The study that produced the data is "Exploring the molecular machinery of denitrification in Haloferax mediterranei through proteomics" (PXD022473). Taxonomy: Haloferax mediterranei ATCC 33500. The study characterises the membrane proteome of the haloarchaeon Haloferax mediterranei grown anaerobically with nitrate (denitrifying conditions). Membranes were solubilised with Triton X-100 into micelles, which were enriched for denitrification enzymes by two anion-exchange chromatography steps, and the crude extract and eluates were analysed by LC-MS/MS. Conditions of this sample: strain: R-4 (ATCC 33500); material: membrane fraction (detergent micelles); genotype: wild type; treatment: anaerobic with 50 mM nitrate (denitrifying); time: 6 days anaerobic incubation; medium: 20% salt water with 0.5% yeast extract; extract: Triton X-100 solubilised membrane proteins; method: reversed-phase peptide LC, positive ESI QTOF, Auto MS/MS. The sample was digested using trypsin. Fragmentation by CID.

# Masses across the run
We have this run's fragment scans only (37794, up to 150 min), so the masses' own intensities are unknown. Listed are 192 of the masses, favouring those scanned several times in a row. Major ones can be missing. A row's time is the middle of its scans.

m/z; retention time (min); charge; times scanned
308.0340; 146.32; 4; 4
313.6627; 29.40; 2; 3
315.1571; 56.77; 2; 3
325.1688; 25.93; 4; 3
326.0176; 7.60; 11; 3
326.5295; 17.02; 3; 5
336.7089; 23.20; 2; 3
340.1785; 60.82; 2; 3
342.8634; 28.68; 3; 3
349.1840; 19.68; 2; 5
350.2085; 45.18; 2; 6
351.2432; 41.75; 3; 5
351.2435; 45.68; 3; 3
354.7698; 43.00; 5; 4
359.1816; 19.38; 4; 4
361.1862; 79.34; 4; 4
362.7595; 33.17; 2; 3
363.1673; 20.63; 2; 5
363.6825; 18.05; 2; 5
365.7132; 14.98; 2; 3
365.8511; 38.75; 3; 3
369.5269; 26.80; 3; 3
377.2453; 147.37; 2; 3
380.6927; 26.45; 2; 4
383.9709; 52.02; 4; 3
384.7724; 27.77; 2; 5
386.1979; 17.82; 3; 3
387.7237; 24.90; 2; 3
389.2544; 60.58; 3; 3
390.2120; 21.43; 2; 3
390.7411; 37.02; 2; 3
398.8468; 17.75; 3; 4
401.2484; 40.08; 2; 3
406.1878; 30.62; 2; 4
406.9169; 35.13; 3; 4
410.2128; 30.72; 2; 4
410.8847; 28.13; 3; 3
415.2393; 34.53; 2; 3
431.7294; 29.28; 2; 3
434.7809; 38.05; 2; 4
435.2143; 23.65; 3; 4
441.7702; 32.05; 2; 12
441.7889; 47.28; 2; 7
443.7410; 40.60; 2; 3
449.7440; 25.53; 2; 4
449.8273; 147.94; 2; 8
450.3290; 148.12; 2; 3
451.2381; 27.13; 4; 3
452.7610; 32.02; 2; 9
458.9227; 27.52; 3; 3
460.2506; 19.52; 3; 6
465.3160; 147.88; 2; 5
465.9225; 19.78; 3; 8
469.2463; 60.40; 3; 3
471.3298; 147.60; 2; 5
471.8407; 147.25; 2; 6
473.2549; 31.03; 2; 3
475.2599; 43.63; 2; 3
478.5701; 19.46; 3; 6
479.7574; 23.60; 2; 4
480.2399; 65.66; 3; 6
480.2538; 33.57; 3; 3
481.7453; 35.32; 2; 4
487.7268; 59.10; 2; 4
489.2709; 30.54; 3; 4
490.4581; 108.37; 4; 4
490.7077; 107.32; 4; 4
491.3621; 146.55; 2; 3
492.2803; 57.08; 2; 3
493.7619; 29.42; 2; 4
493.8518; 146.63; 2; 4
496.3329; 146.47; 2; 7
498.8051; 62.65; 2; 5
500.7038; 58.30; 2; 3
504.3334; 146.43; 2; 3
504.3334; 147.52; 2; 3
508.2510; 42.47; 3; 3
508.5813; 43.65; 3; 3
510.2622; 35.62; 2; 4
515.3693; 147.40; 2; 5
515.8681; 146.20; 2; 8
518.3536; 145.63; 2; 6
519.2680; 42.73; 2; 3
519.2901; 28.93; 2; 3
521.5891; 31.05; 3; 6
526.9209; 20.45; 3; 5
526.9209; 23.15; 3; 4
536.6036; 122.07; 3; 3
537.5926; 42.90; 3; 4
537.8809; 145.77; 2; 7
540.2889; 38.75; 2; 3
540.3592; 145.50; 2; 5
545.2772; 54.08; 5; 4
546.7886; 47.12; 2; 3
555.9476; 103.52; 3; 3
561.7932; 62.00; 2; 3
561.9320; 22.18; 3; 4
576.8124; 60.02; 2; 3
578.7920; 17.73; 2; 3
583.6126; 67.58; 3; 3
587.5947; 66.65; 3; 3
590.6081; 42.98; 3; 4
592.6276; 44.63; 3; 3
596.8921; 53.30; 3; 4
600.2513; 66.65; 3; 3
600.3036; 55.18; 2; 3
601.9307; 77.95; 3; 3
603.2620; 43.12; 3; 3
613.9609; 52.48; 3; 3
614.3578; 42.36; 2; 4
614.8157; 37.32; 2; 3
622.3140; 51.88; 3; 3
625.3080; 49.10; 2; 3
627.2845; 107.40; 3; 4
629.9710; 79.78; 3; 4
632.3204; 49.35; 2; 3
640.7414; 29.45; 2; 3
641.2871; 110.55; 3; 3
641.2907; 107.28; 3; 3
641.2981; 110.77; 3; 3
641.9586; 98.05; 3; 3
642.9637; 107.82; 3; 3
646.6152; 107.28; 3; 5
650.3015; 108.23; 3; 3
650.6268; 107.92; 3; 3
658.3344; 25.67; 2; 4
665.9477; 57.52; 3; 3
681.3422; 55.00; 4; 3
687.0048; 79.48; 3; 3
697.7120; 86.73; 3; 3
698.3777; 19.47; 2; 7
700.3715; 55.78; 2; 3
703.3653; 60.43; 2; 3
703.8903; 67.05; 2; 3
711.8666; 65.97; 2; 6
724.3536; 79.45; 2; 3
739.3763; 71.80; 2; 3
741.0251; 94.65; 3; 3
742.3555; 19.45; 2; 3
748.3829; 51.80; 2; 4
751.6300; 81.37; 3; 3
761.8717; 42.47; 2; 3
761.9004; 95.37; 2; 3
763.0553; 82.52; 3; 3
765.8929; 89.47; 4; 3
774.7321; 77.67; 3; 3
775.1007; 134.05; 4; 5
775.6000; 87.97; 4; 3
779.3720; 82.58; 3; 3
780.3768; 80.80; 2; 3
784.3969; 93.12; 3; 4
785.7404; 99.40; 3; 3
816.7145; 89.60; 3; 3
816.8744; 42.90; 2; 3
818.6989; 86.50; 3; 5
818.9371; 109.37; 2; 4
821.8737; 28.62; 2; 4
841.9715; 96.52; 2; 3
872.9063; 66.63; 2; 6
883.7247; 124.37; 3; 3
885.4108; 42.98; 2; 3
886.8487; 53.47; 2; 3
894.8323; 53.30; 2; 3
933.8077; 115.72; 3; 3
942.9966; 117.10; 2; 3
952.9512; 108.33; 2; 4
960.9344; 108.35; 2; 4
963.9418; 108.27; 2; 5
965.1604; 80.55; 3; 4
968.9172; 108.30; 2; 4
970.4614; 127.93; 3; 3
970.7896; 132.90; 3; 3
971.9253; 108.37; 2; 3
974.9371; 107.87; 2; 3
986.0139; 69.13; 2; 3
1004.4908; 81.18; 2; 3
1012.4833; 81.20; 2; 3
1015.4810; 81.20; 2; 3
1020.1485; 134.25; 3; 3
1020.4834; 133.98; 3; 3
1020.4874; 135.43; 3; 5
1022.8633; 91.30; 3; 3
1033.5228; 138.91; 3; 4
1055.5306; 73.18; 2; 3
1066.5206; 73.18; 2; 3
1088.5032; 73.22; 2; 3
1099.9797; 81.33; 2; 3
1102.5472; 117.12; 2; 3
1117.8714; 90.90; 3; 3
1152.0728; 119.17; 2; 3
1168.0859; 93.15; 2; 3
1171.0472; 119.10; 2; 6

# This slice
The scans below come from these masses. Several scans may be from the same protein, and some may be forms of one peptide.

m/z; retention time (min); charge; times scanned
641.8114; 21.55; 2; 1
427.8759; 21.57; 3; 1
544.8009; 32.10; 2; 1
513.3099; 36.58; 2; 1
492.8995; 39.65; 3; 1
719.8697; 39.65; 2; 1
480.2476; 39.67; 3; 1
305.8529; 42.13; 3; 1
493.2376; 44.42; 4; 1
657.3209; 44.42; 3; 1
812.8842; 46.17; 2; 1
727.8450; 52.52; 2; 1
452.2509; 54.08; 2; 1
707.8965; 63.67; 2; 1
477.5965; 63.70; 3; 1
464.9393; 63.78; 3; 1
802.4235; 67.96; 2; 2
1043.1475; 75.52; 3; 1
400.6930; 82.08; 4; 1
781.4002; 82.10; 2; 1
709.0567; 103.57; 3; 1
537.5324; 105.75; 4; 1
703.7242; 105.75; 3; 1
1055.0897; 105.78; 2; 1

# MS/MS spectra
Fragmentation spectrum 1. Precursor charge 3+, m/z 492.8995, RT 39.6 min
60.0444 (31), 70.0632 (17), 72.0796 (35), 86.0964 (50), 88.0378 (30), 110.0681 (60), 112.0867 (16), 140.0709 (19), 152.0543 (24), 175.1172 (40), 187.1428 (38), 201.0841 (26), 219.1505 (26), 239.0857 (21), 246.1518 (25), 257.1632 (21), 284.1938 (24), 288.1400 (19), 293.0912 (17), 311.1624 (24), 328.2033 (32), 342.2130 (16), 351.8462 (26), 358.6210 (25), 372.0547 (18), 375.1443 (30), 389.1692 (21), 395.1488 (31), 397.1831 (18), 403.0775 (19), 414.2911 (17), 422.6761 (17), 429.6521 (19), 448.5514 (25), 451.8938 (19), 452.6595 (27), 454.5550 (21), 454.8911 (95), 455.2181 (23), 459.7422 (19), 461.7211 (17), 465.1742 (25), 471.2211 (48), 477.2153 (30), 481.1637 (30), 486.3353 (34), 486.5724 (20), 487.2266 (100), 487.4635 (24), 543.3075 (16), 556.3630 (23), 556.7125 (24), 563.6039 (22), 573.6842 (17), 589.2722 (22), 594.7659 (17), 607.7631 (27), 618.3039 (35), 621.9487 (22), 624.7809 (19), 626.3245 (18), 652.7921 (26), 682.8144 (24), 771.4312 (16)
Explained peaks: none made
Possible peptides: no confident match

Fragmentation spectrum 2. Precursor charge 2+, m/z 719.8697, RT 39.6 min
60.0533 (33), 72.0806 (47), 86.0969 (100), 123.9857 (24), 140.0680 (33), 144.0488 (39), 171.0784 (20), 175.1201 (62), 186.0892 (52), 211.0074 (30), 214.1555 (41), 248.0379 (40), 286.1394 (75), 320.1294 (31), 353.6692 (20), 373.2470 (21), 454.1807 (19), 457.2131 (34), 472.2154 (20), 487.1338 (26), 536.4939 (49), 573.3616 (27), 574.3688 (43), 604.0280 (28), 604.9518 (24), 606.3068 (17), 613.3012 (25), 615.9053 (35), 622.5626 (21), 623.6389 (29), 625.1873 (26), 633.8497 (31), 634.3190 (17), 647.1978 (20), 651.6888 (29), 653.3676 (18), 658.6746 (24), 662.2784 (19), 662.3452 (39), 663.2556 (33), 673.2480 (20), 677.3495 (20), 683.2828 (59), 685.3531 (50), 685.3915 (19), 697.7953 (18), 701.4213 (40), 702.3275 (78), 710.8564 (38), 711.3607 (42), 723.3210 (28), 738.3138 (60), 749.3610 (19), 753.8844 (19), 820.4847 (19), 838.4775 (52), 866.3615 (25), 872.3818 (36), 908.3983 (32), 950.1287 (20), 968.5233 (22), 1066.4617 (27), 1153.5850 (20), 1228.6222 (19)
Explained peaks:
72.0806: immonium V
86.0969: immonium L/I
175.1201: y_1
286.1394: b_3
373.2470: y_3
454.1807: b_5-H2O
573.3616: y_5
633.8497: y_11++
662.3452: y_12++
701.4213: y_6
710.8564: p-H2O++
711.3607: p-NH3++
738.3138: b_7
820.4847: y_7-H2O
838.4775: y_7
866.3615: b_8
1066.4617: b_10
1153.5850: y_10
Possible peptides:
* DGLGEEHQSLVVR, 99%

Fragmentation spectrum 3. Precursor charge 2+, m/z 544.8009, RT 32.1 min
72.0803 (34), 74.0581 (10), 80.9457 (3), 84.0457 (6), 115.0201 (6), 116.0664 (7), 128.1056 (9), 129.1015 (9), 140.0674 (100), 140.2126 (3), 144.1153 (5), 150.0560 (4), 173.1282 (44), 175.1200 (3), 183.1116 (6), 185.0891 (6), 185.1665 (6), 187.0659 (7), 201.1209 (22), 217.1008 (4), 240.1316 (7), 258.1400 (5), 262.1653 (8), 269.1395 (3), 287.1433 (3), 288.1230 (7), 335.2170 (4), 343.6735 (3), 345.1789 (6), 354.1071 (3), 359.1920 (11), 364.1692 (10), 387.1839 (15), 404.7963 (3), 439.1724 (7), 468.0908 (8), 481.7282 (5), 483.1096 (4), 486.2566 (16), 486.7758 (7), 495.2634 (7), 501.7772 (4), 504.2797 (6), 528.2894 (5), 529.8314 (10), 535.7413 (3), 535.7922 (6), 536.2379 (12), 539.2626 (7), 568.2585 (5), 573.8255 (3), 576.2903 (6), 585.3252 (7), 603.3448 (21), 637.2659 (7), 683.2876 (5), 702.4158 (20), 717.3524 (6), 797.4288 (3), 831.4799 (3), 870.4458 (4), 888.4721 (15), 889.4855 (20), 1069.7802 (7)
Explained peaks:
72.0803: immonium V
84.0457: immonium E-H2O
173.1282: a_2
175.1200: y_1
183.1116: b_2-H2O
201.1209: b_2
240.1316: b_3-H2O
258.1400: b_3
359.1920: a_4
387.1839: b_4
486.2566: b_5
495.2634: y_9++
504.2797: y_4
535.7922: p-H2O++
585.3252: b_6
603.3448: y_5
702.4158: y_6
888.4721: y_8
Possible peptides:
* VTGEVVETVR, 99%

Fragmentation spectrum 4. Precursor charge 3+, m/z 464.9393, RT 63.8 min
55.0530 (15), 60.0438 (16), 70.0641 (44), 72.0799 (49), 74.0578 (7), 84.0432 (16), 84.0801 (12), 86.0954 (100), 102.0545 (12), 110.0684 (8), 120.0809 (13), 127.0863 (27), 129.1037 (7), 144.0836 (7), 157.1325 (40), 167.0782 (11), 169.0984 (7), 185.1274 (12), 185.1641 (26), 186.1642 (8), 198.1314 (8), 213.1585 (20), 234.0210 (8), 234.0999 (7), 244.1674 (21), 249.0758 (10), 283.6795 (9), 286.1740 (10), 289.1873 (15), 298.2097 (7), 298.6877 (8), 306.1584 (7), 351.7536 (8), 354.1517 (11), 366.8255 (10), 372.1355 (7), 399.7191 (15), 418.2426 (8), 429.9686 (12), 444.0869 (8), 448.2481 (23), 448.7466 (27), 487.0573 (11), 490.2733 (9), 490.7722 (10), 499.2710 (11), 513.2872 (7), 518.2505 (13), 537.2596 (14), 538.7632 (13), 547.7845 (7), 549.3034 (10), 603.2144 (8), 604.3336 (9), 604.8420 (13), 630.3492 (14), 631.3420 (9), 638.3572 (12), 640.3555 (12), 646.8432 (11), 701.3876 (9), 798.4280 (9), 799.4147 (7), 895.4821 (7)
Explained peaks:
70.0641: immonium P
72.0799: immonium V
84.0801: immonium K-NH3
86.0954: immonium L/I
129.1037: y_1-H2O
185.1641: a_2
213.1585: b_2
244.1674: y_2
286.1740: AIT internal
298.2097: IAI internal
399.7191: y_8++
448.2481: y_9++
448.7466: y_9++ isotope
630.3492: y_6
638.3572: y_13-H2O++
701.3876: y_7
798.4280: y_8
895.4821: y_9
Possible peptides:
* VIAITPPADGTLPK, 90%

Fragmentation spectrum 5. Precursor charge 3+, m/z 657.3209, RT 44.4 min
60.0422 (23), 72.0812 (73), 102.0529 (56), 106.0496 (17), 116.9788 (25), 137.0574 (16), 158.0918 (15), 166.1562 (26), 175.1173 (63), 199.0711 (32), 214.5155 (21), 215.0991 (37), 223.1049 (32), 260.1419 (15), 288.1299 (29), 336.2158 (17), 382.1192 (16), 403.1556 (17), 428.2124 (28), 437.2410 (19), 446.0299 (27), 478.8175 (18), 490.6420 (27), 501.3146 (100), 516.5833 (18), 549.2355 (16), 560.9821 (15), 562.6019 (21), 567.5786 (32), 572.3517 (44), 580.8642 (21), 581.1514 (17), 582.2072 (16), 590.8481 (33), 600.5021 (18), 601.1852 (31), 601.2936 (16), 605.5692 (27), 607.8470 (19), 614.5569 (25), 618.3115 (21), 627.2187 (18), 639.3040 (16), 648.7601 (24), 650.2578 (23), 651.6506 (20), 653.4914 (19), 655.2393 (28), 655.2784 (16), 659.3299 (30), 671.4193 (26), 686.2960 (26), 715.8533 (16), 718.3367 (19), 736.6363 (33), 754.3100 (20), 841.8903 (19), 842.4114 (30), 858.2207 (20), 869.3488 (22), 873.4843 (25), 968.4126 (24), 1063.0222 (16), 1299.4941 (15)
Explained peaks:
72.0812: immonium V
158.0918: y_1-NH3
175.1173: y_1
260.1419: a_2
288.1299: b_2
336.2158: y_6++
403.1556: b_3
437.2410: y_8++
501.3146: y_4
549.2355: b_9++
572.3517: y_5
650.2578: b_11++
651.6506: p-NH3+++
655.2393: b_5
671.4193: y_6
715.8533: y_13++
754.3100: b_6
841.8903: y_15++
869.3488: b_7
873.4843: y_8
968.4126: b_8
1299.4941: b_11
Possible peptides:
* TWDHDVDVESDVAPTKR, 90%

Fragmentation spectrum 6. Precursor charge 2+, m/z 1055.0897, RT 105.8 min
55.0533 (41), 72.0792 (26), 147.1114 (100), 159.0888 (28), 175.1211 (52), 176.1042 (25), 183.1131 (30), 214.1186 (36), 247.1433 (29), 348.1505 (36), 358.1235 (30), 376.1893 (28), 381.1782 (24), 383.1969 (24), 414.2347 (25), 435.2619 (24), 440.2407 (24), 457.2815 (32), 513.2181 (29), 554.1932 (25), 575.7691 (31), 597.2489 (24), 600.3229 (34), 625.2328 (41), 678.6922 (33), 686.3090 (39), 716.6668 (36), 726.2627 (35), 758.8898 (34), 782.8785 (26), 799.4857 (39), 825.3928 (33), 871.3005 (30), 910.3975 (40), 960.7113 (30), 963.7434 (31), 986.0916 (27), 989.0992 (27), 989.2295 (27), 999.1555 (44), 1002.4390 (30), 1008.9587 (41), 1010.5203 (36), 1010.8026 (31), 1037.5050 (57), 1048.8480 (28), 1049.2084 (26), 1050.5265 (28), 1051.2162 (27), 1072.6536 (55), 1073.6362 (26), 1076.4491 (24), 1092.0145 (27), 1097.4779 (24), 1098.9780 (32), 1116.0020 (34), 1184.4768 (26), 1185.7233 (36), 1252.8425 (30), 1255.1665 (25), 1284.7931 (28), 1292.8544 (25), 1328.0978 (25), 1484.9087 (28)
Explained peaks:
72.0792: immonium V
175.1211: y_1
435.2619: y_3
625.2328: b_6
1037.5050: b_10
1072.6536: y_9
1185.7233: y_10
1284.7931: y_11
1484.9087: y_13
Possible peptides:
* MGPSHDTVVLPQTLVVLFR, 90%

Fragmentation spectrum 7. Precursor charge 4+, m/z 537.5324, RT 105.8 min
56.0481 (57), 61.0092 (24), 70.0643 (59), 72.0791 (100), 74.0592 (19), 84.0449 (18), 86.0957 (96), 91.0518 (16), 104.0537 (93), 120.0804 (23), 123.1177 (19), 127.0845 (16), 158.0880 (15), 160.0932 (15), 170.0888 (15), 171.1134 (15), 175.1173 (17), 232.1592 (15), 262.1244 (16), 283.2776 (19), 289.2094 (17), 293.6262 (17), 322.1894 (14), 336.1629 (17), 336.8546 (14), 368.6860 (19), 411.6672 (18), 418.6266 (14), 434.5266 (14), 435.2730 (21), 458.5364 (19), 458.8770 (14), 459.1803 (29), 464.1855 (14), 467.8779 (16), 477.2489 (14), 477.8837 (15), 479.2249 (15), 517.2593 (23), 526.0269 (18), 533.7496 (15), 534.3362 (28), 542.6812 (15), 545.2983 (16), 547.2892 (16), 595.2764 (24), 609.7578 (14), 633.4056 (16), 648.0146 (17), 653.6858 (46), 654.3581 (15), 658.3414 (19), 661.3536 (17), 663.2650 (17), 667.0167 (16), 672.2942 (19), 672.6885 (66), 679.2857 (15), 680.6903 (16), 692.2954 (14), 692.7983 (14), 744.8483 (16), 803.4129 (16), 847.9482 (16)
Explained peaks:
70.0643: immonium P
72.0791: immonium V
74.0592: immonium T
84.0449: immonium Q-NH3
86.0957: immonium L/I
104.0537: immonium M
120.0804: immonium F
175.1173: y_1
322.1894: y_2
435.2730: y_3
534.3362: y_4
633.4056: y_5
653.6858: y_17+++
672.6885: y_18+++
692.2954: b_13-H2O++
692.7983: b_13-NH3++
Possible peptides:
* MGPSHDTVVLPQTLVVLFR, carrying a calcium ion in place of two protons (+37.947 Da) at an undetermined site, 40%
* something unlisted, 60%

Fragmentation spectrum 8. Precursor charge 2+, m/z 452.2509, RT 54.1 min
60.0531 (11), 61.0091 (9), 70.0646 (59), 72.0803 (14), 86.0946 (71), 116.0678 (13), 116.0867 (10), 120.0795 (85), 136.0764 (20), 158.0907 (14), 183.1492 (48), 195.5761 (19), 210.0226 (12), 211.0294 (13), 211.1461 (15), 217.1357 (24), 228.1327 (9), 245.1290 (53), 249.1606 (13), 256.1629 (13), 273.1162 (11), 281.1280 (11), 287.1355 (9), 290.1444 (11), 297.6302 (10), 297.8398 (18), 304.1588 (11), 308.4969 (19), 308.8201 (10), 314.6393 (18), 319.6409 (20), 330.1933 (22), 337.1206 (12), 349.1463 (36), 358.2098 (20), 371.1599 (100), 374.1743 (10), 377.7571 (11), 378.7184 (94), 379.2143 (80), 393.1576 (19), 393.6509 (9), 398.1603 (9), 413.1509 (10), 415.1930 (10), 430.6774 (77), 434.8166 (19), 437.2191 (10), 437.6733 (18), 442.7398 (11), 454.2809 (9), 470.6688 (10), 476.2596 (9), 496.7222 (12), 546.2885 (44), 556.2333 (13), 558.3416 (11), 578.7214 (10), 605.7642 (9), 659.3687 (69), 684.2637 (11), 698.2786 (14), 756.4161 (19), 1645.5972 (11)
Explained peaks:
70.0646: immonium P
86.0946: immonium L/I
120.0795: immonium F
158.0907: y_1-NH3
217.1357: a_2
245.1290: b_2
287.1355: y_2-NH3
304.1588: y_2
330.1933: y_5++
358.2098: b_3
378.7184: y_6++
415.1930: y_3-H2O
546.2885: y_4
659.3687: y_5
756.4161: y_6
Possible peptides:
* FPILEER, 95%

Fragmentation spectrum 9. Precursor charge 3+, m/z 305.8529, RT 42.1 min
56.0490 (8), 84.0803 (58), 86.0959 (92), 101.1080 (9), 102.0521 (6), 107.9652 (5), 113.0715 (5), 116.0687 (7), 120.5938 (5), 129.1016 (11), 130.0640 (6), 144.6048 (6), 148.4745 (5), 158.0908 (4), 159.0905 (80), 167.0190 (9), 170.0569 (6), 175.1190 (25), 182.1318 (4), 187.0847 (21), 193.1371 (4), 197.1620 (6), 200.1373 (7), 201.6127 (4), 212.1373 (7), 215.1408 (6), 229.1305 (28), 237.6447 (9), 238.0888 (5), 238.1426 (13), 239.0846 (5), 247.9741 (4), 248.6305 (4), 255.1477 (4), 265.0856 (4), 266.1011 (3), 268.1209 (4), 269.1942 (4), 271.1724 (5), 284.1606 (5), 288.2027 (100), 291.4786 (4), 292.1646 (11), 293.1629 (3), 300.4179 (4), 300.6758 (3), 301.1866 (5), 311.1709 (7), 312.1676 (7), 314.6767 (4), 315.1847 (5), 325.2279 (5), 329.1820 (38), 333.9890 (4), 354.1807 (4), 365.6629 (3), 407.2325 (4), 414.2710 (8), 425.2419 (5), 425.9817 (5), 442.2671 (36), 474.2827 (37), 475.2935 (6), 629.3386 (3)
Explained peaks:
84.0803: immonium K-NH3
86.0959: immonium L/I
101.1080: a_1
144.6048: y_2++
158.0908: y_1-NH3
159.0905: immonium W
175.1190: y_1
182.1318: b_2-H2O
200.1373: b_2
229.1305: y_3-NH3++
237.6447: y_3++
288.2027: y_2
301.1866: a_3
311.1709: b_3-H2O
314.6767: b_5++
329.1820: b_3
414.2710: a_4
425.2419: b_4-NH3
442.2671: b_4
474.2827: y_3
Possible peptides:
* KAELWIR, 90%

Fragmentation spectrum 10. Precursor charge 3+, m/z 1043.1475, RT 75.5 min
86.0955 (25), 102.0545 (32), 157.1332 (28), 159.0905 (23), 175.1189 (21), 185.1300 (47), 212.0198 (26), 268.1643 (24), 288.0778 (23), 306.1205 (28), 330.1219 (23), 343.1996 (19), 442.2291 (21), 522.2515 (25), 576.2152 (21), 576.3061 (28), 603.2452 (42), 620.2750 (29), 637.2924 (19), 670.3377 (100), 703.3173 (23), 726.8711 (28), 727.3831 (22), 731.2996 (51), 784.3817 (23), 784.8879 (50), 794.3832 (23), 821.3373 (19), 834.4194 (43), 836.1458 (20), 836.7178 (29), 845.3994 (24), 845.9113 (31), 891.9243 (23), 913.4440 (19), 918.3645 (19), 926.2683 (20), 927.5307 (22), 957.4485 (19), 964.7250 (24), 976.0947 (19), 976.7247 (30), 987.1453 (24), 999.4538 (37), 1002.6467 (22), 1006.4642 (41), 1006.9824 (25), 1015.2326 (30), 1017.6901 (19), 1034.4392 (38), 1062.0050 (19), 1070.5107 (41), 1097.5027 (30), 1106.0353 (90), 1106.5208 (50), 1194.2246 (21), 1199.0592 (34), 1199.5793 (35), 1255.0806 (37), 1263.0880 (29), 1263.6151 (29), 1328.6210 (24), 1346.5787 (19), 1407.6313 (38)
Explained peaks:
86.0955: immonium L/I
102.0545: immonium E
157.1332: a_2
159.0905: immonium W
175.1189: y_1
185.1300: b_2
576.3061: y_6
603.2452: b_5
670.3377: y_13++
726.8711: y_14++
731.2996: b_6
784.3817: y_15++
913.4440: y_9
1006.4642: y_19++
1062.0050: y_20-NH3++
1070.5107: y_20++
1097.5027: y_21-NH3++
1106.0353: y_21++
1199.0592: y_22++
1263.0880: y_23++
1346.5787: b_11
1407.6313: y_25++
Possible peptides:
* LAEC(+57.02)EQWAQTEDVDLPSIEEHATVGSGR, 99%

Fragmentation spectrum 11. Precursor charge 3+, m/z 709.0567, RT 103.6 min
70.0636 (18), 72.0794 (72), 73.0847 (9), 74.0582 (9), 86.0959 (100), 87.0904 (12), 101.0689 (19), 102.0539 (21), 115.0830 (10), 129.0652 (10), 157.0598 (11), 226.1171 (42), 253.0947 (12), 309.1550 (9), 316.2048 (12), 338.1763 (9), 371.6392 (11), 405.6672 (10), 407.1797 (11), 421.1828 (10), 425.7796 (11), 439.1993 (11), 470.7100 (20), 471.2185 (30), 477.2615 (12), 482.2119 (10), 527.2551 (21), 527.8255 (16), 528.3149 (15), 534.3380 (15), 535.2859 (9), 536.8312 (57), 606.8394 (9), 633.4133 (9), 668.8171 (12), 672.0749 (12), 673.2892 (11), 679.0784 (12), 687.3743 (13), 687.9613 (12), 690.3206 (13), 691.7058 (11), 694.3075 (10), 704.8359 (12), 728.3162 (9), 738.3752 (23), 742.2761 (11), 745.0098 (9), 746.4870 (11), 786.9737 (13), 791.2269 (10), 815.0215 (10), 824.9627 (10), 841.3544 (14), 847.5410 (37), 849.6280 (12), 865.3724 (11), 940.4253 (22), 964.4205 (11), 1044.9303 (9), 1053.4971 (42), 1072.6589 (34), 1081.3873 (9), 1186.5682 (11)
Explained peaks:
70.0636: immonium P
72.0794: immonium V
86.0959: immonium L/I
226.1171: PQ internal
253.0947: HD internal
371.6392: b_7++
421.1828: b_8++
470.7100: b_9++
527.2551: b_10++
527.8255: y_9-H2O++
528.3149: y_9-NH3++
534.3380: y_4
536.8312: y_9++
633.4133: y_5
738.3752: b_14-NH3++
742.2761: b_7
746.4870: y_6
841.3544: b_8
847.5410: y_7
940.4253: b_9
1053.4971: b_10
1072.6589: y_9
Possible peptides:
* M(+15.99)GPSHDTVVLPQTLVVLFR, 90%

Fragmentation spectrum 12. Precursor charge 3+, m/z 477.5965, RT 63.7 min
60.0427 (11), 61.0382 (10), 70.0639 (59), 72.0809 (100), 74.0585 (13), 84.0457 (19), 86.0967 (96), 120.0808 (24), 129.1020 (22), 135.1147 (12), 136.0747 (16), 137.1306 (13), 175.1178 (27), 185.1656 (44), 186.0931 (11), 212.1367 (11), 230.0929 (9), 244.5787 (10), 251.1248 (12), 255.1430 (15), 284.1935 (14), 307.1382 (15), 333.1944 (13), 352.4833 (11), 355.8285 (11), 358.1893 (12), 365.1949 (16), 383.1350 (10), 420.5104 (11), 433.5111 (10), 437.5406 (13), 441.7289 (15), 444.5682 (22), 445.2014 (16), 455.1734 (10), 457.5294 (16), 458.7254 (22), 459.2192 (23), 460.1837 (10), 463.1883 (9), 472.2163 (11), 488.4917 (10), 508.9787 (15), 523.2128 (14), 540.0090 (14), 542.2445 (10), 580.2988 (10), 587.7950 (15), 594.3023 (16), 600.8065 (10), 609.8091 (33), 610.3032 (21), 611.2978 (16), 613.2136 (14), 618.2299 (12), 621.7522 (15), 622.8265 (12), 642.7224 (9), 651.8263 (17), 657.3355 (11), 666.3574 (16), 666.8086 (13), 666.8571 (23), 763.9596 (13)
Explained peaks: none made
Possible peptides: unassigned

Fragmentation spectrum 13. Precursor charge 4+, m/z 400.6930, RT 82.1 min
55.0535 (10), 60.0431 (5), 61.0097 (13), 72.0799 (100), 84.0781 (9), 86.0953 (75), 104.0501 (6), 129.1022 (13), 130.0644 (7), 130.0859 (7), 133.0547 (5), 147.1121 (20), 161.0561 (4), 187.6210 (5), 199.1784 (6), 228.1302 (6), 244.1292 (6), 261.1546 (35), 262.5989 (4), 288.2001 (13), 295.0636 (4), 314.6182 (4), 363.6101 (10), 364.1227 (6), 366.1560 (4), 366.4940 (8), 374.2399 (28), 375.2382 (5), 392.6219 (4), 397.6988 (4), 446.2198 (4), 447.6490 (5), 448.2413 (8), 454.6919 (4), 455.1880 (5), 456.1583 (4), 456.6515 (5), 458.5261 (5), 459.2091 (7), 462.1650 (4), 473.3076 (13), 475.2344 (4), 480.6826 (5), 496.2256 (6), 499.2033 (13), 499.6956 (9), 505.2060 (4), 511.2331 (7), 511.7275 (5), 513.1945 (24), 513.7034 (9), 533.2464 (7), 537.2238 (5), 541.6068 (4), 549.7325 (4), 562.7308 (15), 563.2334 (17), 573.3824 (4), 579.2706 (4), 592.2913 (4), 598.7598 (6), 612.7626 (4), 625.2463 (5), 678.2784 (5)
Explained peaks:
86.0953: immonium L/I
104.0501: immonium M
199.1784: a_2
288.2001: y_2
480.6826: y_7++
537.2238: y_8++
579.2706: y_4
Possible peptides:
* LINEGLLDDMC(+57.02)IR, carrying a potassium ion in place of a proton (+37.956 Da) at an undetermined site, 30%
* something unlisted, 70%

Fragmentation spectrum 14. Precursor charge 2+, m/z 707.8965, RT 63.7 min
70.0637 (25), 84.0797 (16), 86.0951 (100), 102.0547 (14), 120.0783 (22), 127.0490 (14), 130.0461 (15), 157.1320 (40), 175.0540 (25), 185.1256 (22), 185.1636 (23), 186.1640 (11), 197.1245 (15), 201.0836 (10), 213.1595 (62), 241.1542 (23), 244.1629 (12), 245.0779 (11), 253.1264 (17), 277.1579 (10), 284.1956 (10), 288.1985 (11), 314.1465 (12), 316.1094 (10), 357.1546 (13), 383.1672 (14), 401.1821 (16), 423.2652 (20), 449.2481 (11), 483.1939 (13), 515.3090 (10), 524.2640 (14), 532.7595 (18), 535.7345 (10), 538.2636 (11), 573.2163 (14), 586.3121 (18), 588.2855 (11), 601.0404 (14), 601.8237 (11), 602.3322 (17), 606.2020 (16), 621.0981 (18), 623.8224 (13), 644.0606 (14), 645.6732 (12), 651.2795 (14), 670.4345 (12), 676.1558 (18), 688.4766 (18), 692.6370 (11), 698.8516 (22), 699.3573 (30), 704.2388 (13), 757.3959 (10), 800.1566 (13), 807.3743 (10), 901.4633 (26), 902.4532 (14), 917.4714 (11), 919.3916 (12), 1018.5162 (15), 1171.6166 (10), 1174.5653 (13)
Explained peaks:
70.0637: immonium P
84.0797: immonium K-NH3
86.0951: immonium L/I
185.1636: a_2
213.1595: b_2
244.1629: y_2
284.1956: b_3
515.3090: y_5
601.8237: y_12++
917.4714: y_9
1018.5162: y_10
1171.6166: b_12
Possible peptides:
* VIAITPPADGTLPK, carrying a sodium ion in place of a proton (+21.982 Da) at an undetermined site, 40%
* something unlisted, 60%

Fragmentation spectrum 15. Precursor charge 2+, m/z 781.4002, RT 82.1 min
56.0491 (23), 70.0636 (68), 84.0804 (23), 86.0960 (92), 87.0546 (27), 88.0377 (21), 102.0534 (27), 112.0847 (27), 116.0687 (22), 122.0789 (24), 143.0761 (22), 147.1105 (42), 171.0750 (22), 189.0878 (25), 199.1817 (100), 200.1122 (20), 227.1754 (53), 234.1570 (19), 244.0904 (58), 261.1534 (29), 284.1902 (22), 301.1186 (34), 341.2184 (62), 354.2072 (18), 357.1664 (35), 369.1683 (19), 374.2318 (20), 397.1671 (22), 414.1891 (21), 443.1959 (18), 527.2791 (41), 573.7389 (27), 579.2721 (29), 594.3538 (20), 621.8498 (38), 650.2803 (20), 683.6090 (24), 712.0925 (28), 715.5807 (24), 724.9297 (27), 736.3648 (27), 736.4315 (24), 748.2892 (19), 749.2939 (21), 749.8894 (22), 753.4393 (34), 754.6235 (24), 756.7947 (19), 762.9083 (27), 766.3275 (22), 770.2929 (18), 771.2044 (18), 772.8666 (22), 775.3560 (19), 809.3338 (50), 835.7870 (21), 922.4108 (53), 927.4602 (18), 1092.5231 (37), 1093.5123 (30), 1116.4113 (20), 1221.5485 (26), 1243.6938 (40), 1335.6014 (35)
Explained peaks:
86.0960: immonium L/I
87.0546: immonium N
88.0377: immonium D
102.0534: immonium E
199.1817: a_2
227.1754: b_2
341.2184: b_3
527.2791: b_5
579.2721: y_4
736.4315: b_7-NH3
753.4393: b_7
772.8666: p-NH3++
809.3338: y_6
922.4108: y_7
1092.5231: y_9
1221.5485: y_10
1335.6014: y_11
Possible peptides:
* LINEGLLDDMC(+57.02)IR, 90%

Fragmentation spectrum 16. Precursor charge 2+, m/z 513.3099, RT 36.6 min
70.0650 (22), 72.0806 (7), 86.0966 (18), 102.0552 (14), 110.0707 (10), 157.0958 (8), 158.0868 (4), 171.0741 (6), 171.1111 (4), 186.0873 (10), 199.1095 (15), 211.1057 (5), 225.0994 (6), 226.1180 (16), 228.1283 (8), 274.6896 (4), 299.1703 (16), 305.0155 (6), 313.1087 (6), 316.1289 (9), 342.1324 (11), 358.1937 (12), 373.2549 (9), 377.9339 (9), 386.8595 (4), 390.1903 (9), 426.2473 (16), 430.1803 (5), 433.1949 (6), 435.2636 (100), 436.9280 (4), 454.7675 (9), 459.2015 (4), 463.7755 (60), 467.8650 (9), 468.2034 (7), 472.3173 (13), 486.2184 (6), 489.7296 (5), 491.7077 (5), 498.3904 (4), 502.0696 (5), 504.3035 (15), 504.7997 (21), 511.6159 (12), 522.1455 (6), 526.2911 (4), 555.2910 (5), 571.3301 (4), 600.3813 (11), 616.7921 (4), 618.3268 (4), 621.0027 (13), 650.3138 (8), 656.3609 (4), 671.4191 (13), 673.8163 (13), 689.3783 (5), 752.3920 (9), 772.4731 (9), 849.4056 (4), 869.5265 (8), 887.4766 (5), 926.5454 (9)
Explained peaks:
70.0650: immonium P
72.0806: immonium V
157.0958: b_2
171.1111: PT-CO internal
199.1095: PT internal
299.1703: AQV internal
373.2549: y_3
435.2636: y_8++
454.7675: y_9-H2O++
463.7755: y_9++
472.3173: y_4
504.3035: p-H2O++
504.7997: p-NH3++
600.3813: y_5
671.4191: y_6
772.4731: y_7
869.5265: y_8
926.5454: y_9
Possible peptides:
* VGPTAQVVVR, 99%

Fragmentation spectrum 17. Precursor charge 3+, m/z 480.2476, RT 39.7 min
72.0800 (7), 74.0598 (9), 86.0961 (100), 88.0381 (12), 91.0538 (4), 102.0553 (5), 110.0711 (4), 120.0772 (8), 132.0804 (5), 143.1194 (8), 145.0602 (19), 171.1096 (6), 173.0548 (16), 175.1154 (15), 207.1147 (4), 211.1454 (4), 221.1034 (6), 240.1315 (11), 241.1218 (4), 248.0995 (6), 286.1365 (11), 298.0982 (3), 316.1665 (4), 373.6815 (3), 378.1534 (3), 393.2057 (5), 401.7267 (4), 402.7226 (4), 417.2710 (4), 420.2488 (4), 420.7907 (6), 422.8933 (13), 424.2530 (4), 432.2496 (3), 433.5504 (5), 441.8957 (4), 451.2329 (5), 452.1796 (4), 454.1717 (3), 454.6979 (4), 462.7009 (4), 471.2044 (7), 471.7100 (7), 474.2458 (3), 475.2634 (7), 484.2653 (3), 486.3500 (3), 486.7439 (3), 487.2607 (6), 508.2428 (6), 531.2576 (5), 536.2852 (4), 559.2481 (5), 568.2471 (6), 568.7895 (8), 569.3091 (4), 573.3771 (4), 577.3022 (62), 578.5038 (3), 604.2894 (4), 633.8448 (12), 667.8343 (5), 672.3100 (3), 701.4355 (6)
Same neutral mass as scan 2, at another charge and at about the same time. Recurring here: scan 2's b_3, y_6 and y_11++.
Explained peaks:
72.0800: immonium V
86.0961: immonium L/I
88.0381: a_1
102.0553: immonium E
110.0711: immonium H
145.0602: a_2
173.0548: b_2
286.1365: b_3
474.2458: p-H2O+++
475.2634: y_8-H2O++
484.2653: y_8++
568.7895: y_10-NH3++
573.3771: y_5
577.3022: y_10++
633.8448: y_11++
701.4355: y_6
Possible peptides:
* DGLGEEHQSLVVR, 90%

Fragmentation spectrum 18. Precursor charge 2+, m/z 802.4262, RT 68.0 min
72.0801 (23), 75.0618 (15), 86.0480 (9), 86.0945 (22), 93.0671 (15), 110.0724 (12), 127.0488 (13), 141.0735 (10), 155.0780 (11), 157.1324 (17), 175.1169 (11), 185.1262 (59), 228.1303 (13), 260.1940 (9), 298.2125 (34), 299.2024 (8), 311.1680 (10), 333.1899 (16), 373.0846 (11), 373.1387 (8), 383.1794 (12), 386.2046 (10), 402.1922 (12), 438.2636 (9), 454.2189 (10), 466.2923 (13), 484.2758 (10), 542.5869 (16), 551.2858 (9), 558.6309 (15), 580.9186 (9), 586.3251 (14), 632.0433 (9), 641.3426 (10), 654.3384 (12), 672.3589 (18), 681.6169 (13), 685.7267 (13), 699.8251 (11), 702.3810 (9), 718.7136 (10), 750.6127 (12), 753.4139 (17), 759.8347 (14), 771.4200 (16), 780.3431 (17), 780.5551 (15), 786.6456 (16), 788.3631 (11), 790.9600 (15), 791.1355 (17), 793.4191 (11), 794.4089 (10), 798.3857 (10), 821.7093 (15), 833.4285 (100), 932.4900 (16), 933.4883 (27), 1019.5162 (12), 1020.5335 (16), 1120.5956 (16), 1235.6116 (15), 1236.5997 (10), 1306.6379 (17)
Explained peaks:
72.0801: immonium V
86.0945: immonium L/I
157.1324: a_2
175.1169: y_1
185.1262: b_2
298.2125: b_3
333.1899: y_3
484.2758: b_5
551.2858: y_5
654.3384: b_7-H2O
672.3589: b_7
753.4139: b_8-H2O
771.4200: b_8
793.4191: p-H2O++
833.4285: y_8
932.4900: y_9
1019.5162: y_10
1120.5956: y_11
1235.6116: y_12
1306.6379: y_13
Possible peptides:
* IAIADTSVPNAFATGR, 99%

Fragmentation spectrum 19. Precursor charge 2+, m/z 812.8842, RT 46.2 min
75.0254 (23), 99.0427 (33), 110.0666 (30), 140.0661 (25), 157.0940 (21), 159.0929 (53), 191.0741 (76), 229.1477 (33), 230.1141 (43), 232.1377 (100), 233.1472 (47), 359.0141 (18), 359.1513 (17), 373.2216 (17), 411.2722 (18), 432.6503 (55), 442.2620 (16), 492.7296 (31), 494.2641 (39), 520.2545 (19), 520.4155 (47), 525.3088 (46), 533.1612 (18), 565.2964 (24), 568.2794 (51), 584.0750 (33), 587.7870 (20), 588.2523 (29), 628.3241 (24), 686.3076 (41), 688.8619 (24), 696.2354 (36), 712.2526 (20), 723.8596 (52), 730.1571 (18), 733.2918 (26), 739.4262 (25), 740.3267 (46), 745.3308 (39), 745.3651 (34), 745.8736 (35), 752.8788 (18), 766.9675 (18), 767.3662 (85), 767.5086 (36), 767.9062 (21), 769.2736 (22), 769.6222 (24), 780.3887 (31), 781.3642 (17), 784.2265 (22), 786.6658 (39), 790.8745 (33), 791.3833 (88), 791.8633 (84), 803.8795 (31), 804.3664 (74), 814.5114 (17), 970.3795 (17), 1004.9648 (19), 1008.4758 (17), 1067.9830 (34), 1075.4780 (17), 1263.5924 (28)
Explained peaks:
230.1141: b_3
232.1377: y_2
1263.5924: y_12
Possible peptides:
* AGTMSGGQQQMLAMGR as its M+1 isotope, 30%
* something unlisted, 70%

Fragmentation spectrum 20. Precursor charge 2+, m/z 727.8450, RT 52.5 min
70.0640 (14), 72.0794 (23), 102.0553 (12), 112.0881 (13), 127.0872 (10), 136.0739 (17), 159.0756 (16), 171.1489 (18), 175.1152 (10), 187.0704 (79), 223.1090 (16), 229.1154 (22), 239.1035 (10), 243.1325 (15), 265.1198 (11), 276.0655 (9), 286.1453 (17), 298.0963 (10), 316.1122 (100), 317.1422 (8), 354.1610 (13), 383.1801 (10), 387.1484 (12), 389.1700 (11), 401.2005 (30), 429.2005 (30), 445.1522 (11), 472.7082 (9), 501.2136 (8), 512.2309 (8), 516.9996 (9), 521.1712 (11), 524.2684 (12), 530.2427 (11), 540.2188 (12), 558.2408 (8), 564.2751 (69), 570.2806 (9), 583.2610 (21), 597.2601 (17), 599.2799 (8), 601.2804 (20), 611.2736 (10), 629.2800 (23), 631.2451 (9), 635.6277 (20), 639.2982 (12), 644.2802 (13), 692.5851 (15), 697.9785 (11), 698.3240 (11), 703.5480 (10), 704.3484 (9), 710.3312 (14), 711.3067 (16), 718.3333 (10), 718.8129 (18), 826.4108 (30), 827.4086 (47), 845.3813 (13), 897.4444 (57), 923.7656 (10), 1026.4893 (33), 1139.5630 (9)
Explained peaks:
70.0640: immonium P
72.0794: immonium V
102.0553: immonium E
112.0881: immonium R-NH3
136.0739: immonium Y
159.0756: a_2
187.0704: b_2
243.1325: EI internal
286.1453: y_2-H2O
316.1122: b_3
401.2005: a_4
429.2005: b_4
530.2427: a_5
558.2408: b_5
564.2751: y_4
570.2806: y_9++
601.2804: a_6
611.2736: b_6-H2O
629.2800: b_6
710.3312: b_7-H2O
826.4108: y_6
897.4444: y_7
1026.4893: y_8
1139.5630: y_9
Possible peptides:
* GEEIEAVYPYER, 99%

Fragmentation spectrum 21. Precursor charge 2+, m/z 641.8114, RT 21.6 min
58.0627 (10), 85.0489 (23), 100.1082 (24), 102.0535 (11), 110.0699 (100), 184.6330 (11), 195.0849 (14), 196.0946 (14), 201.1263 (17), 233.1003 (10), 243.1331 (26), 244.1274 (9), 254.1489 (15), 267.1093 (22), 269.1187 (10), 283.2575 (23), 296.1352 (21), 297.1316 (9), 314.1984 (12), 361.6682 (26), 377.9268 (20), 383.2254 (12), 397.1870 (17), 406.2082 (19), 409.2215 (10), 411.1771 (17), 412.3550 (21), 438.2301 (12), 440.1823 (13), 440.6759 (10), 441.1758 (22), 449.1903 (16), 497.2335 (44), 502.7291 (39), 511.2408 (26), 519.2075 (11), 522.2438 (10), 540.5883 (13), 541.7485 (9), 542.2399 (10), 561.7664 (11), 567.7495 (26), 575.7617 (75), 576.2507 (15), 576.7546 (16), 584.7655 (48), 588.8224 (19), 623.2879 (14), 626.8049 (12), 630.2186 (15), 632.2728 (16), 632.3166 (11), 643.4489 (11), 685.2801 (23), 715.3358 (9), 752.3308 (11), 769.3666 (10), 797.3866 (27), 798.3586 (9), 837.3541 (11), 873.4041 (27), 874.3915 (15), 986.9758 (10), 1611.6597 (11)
Explained peaks:
110.0699: immonium H
201.1263: b_2
243.1331: y_2-H2O
254.1489: b_3-H2O
296.1352: SAH internal
397.1870: HGTT internal
409.2215: b_4
511.2408: b_10++
575.7617: b_11++
584.7655: y_11++
632.3166: p-H2O++
715.3358: y_6
797.3866: b_8
798.3586: y_7-H2O
873.4041: y_8
Possible peptides:
* ISAHGTTESHEL as its M+1 isotope, 99%

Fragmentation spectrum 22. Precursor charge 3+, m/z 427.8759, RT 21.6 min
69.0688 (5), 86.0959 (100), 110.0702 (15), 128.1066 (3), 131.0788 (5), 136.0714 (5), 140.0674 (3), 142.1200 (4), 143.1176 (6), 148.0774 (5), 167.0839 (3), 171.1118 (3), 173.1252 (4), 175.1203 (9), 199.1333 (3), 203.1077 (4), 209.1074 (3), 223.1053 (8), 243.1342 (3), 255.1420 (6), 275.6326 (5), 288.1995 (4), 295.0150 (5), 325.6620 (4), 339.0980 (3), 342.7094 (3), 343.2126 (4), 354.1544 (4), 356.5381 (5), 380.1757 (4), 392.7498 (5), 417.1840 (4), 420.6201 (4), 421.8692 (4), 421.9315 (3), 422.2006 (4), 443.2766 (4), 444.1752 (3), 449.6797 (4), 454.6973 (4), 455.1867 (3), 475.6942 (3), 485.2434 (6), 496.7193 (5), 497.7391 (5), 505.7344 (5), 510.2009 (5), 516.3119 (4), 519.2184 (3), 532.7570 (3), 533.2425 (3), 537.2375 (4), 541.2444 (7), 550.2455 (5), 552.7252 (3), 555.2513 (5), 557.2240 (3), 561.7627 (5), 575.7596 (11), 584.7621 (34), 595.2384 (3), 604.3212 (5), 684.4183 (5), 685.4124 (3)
Explained peaks:
86.0959: immonium L/I
110.0702: immonium H
173.1252: a_2
243.1342: y_2-H2O
325.6620: b_7-H2O++
421.8692: p-H2O+++
422.2006: p-NH3+++
455.1867: TESH internal
485.2434: y_4
496.7193: y_9-H2O++
505.7344: y_9++
541.2444: y_10++
575.7596: b_11++
584.7621: y_11++
Possible peptides:
* ISAHGTTESHEL, 90%

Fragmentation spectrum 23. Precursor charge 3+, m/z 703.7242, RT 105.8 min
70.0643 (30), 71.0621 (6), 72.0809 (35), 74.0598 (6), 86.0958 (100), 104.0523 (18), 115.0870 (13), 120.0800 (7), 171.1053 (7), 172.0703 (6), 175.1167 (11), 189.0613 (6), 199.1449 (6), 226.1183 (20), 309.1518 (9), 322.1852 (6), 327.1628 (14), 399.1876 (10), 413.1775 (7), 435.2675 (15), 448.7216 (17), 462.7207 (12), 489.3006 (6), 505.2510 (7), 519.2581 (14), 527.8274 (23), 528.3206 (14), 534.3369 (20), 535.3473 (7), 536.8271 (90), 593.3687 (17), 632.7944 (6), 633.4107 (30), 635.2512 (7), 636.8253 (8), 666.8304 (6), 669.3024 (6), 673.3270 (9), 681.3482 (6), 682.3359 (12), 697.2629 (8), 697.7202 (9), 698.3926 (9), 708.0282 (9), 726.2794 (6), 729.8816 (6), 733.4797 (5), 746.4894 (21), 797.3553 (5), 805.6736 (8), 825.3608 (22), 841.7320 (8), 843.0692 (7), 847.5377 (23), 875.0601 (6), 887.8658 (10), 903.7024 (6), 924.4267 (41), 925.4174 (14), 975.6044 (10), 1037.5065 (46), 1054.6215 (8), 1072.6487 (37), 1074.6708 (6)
The same neutral mass as scan 6, in a different charge state and at about the same time. Recurring here: that scan's b_10, y_1, y_3 and y_9.
Explained peaks:
70.0643: immonium P
72.0809: immonium V
74.0598: immonium T
86.0958: immonium L/I
104.0523: immonium M
120.0800: immonium F
175.1167: y_1
199.1449: VV internal
226.1183: PQ internal
322.1852: y_2
327.1628: PQT internal
413.1775: b_8++
435.2675: y_3
462.7207: b_9++
519.2581: b_10++
527.8274: y_9-H2O++
528.3206: y_9-NH3++
534.3369: y_4
536.8271: y_9++
593.3687: y_10++
633.4107: y_5
673.3270: b_13-H2O++
682.3359: b_13++
697.7202: p-H2O+++
726.2794: b_7
729.8816: b_14-H2O++
746.4894: y_6
797.3553: a_8
825.3608: b_8
847.5377: y_7
924.4267: b_9
975.6044: y_8
1037.5065: b_10
1054.6215: y_9-H2O
1072.6487: y_9
Possible peptides:
* MGPSHDTVVLPQTLVVLFR, 99%

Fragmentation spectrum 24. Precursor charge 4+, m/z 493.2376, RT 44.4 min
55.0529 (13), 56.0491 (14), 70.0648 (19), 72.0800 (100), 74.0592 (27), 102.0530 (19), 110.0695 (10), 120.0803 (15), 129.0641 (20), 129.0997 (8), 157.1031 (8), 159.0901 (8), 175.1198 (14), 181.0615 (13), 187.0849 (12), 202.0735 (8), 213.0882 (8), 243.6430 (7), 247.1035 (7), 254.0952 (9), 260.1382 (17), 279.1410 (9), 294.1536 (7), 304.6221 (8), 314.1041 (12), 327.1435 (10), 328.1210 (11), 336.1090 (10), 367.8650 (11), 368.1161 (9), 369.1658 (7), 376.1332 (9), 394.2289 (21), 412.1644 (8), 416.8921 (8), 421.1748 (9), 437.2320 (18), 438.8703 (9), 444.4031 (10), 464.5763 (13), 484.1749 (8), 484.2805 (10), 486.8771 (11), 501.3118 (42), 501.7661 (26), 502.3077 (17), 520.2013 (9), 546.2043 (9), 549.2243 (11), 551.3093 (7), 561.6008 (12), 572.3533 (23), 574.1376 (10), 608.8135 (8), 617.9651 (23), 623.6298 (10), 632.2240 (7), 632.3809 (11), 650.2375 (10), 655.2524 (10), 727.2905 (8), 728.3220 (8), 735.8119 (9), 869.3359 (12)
The same neutral mass as scan 5, in a different charge state and at about the same time. Shared peaks include that scan's b_5, b_7, b_9++, y_1, y_4 and y_5.
Explained peaks:
70.0648: immonium P
72.0800: immonium V
74.0592: a_1
110.0695: immonium H
159.0901: immonium W
175.1198: y_1
260.1382: a_2
328.1210: b_5++
367.8650: y_10+++
484.2805: y_4-NH3
501.3118: y_4
501.7661: y_9++
549.2243: b_9++
551.3093: y_10++
561.6008: y_15+++
572.3533: y_5
608.8135: y_11++
623.6298: y_16+++
655.2524: b_5
869.3359: b_7
Possible peptides:
* TWDHDVDVESDVAPTKR, 99%

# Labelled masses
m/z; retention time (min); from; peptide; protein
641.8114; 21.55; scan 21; ISAHGTTESHEL as its M+1 isotope; Lipoprotein (I3R9H6)
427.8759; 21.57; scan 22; ISAHGTTESHEL; Lipoprotein (I3R9H6)
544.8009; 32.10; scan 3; VTGEVVETVR; Uncharacterized protein (I3R676)
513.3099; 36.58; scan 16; VGPTAQVVVR; Uncharacterized protein (I3R676)
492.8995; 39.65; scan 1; not assigned; -
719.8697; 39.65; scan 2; DGLGEEHQSLVVR; Uncharacterized protein (I3R341)
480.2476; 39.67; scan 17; DGLGEEHQSLVVR; Uncharacterized protein (I3R341)
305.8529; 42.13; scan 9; KAELWIR; Uncharacterized protein (I3R341)
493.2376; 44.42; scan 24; TWDHDVDVESDVAPTKR; Uncharacterized protein (I3R341)
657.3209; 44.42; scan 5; TWDHDVDVESDVAPTKR; Uncharacterized protein (I3R341)
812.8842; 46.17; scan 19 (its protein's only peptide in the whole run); AGTMSGGQQQMLAMGR as its M+1 isotope (only a guess); livF, if the peptide is right (rests on one peptide)
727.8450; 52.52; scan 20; GEEIEAVYPYER; Uncharacterized protein (I3R341)
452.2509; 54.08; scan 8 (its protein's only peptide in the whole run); FPILEER; livF (rests on one peptide)
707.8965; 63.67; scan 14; VIAITPPADGTLPK with a sodium ion in place of a proton (+21.982 Da); the site is not settled (only a guess); Lipoprotein (I3R9H6), if the peptide is right
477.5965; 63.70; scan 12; not assigned; -
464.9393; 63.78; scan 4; VIAITPPADGTLPK; Lipoprotein (I3R9H6)
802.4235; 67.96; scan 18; IAIADTSVPNAFATGR; htpX1
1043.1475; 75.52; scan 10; LAEC(+57.02)EQWAQTEDVDLPSIEEHATVGSGR; Uncharacterized protein (I3R341)
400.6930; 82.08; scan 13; LINEGLLDDMC(+57.02)IR with a potassium ion in place of a proton (+37.956 Da); the site is not settled (only a guess); Uncharacterized protein (I3R341), if the peptide is right
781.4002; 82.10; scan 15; LINEGLLDDMC(+57.02)IR; Uncharacterized protein (I3R341)
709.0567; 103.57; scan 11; M(+15.99)GPSHDTVVLPQTLVVLFR; Uncharacterized protein (I3R341)
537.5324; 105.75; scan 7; MGPSHDTVVLPQTLVVLFR with a calcium ion in place of two protons (+37.947 Da); the site is not settled (only a guess); Uncharacterized protein (I3R341), if the peptide is right
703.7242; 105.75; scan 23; MGPSHDTVVLPQTLVVLFR; Uncharacterized protein (I3R341)
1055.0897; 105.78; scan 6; MGPSHDTVVLPQTLVVLFR; Uncharacterized protein (I3R341)

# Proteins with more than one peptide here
- Scans 2, 5, 6, 9, 10, 11, 15, 17, 20, 23 and 24: 7 peptides of Uncharacterized protein (HFX_0932, I3R341). These scans cover residues 8-14, 18-30, 34-63 and 71-129 of its 156 residues. Scans 7 and 13 may belong here too.
- Scans 3 and 16: 2 peptides of Uncharacterized protein (HFX_2044, I3R676). These scans cover residues 22-31 and 48-57 of its 196 residues.
- Scans 4, 21 and 22: 2 peptides of Lipoprotein (HFX_5049, I3R9H6). These scans cover residues 46-59 and 120-131 of its 131 residues. Scan 14 may belong here too.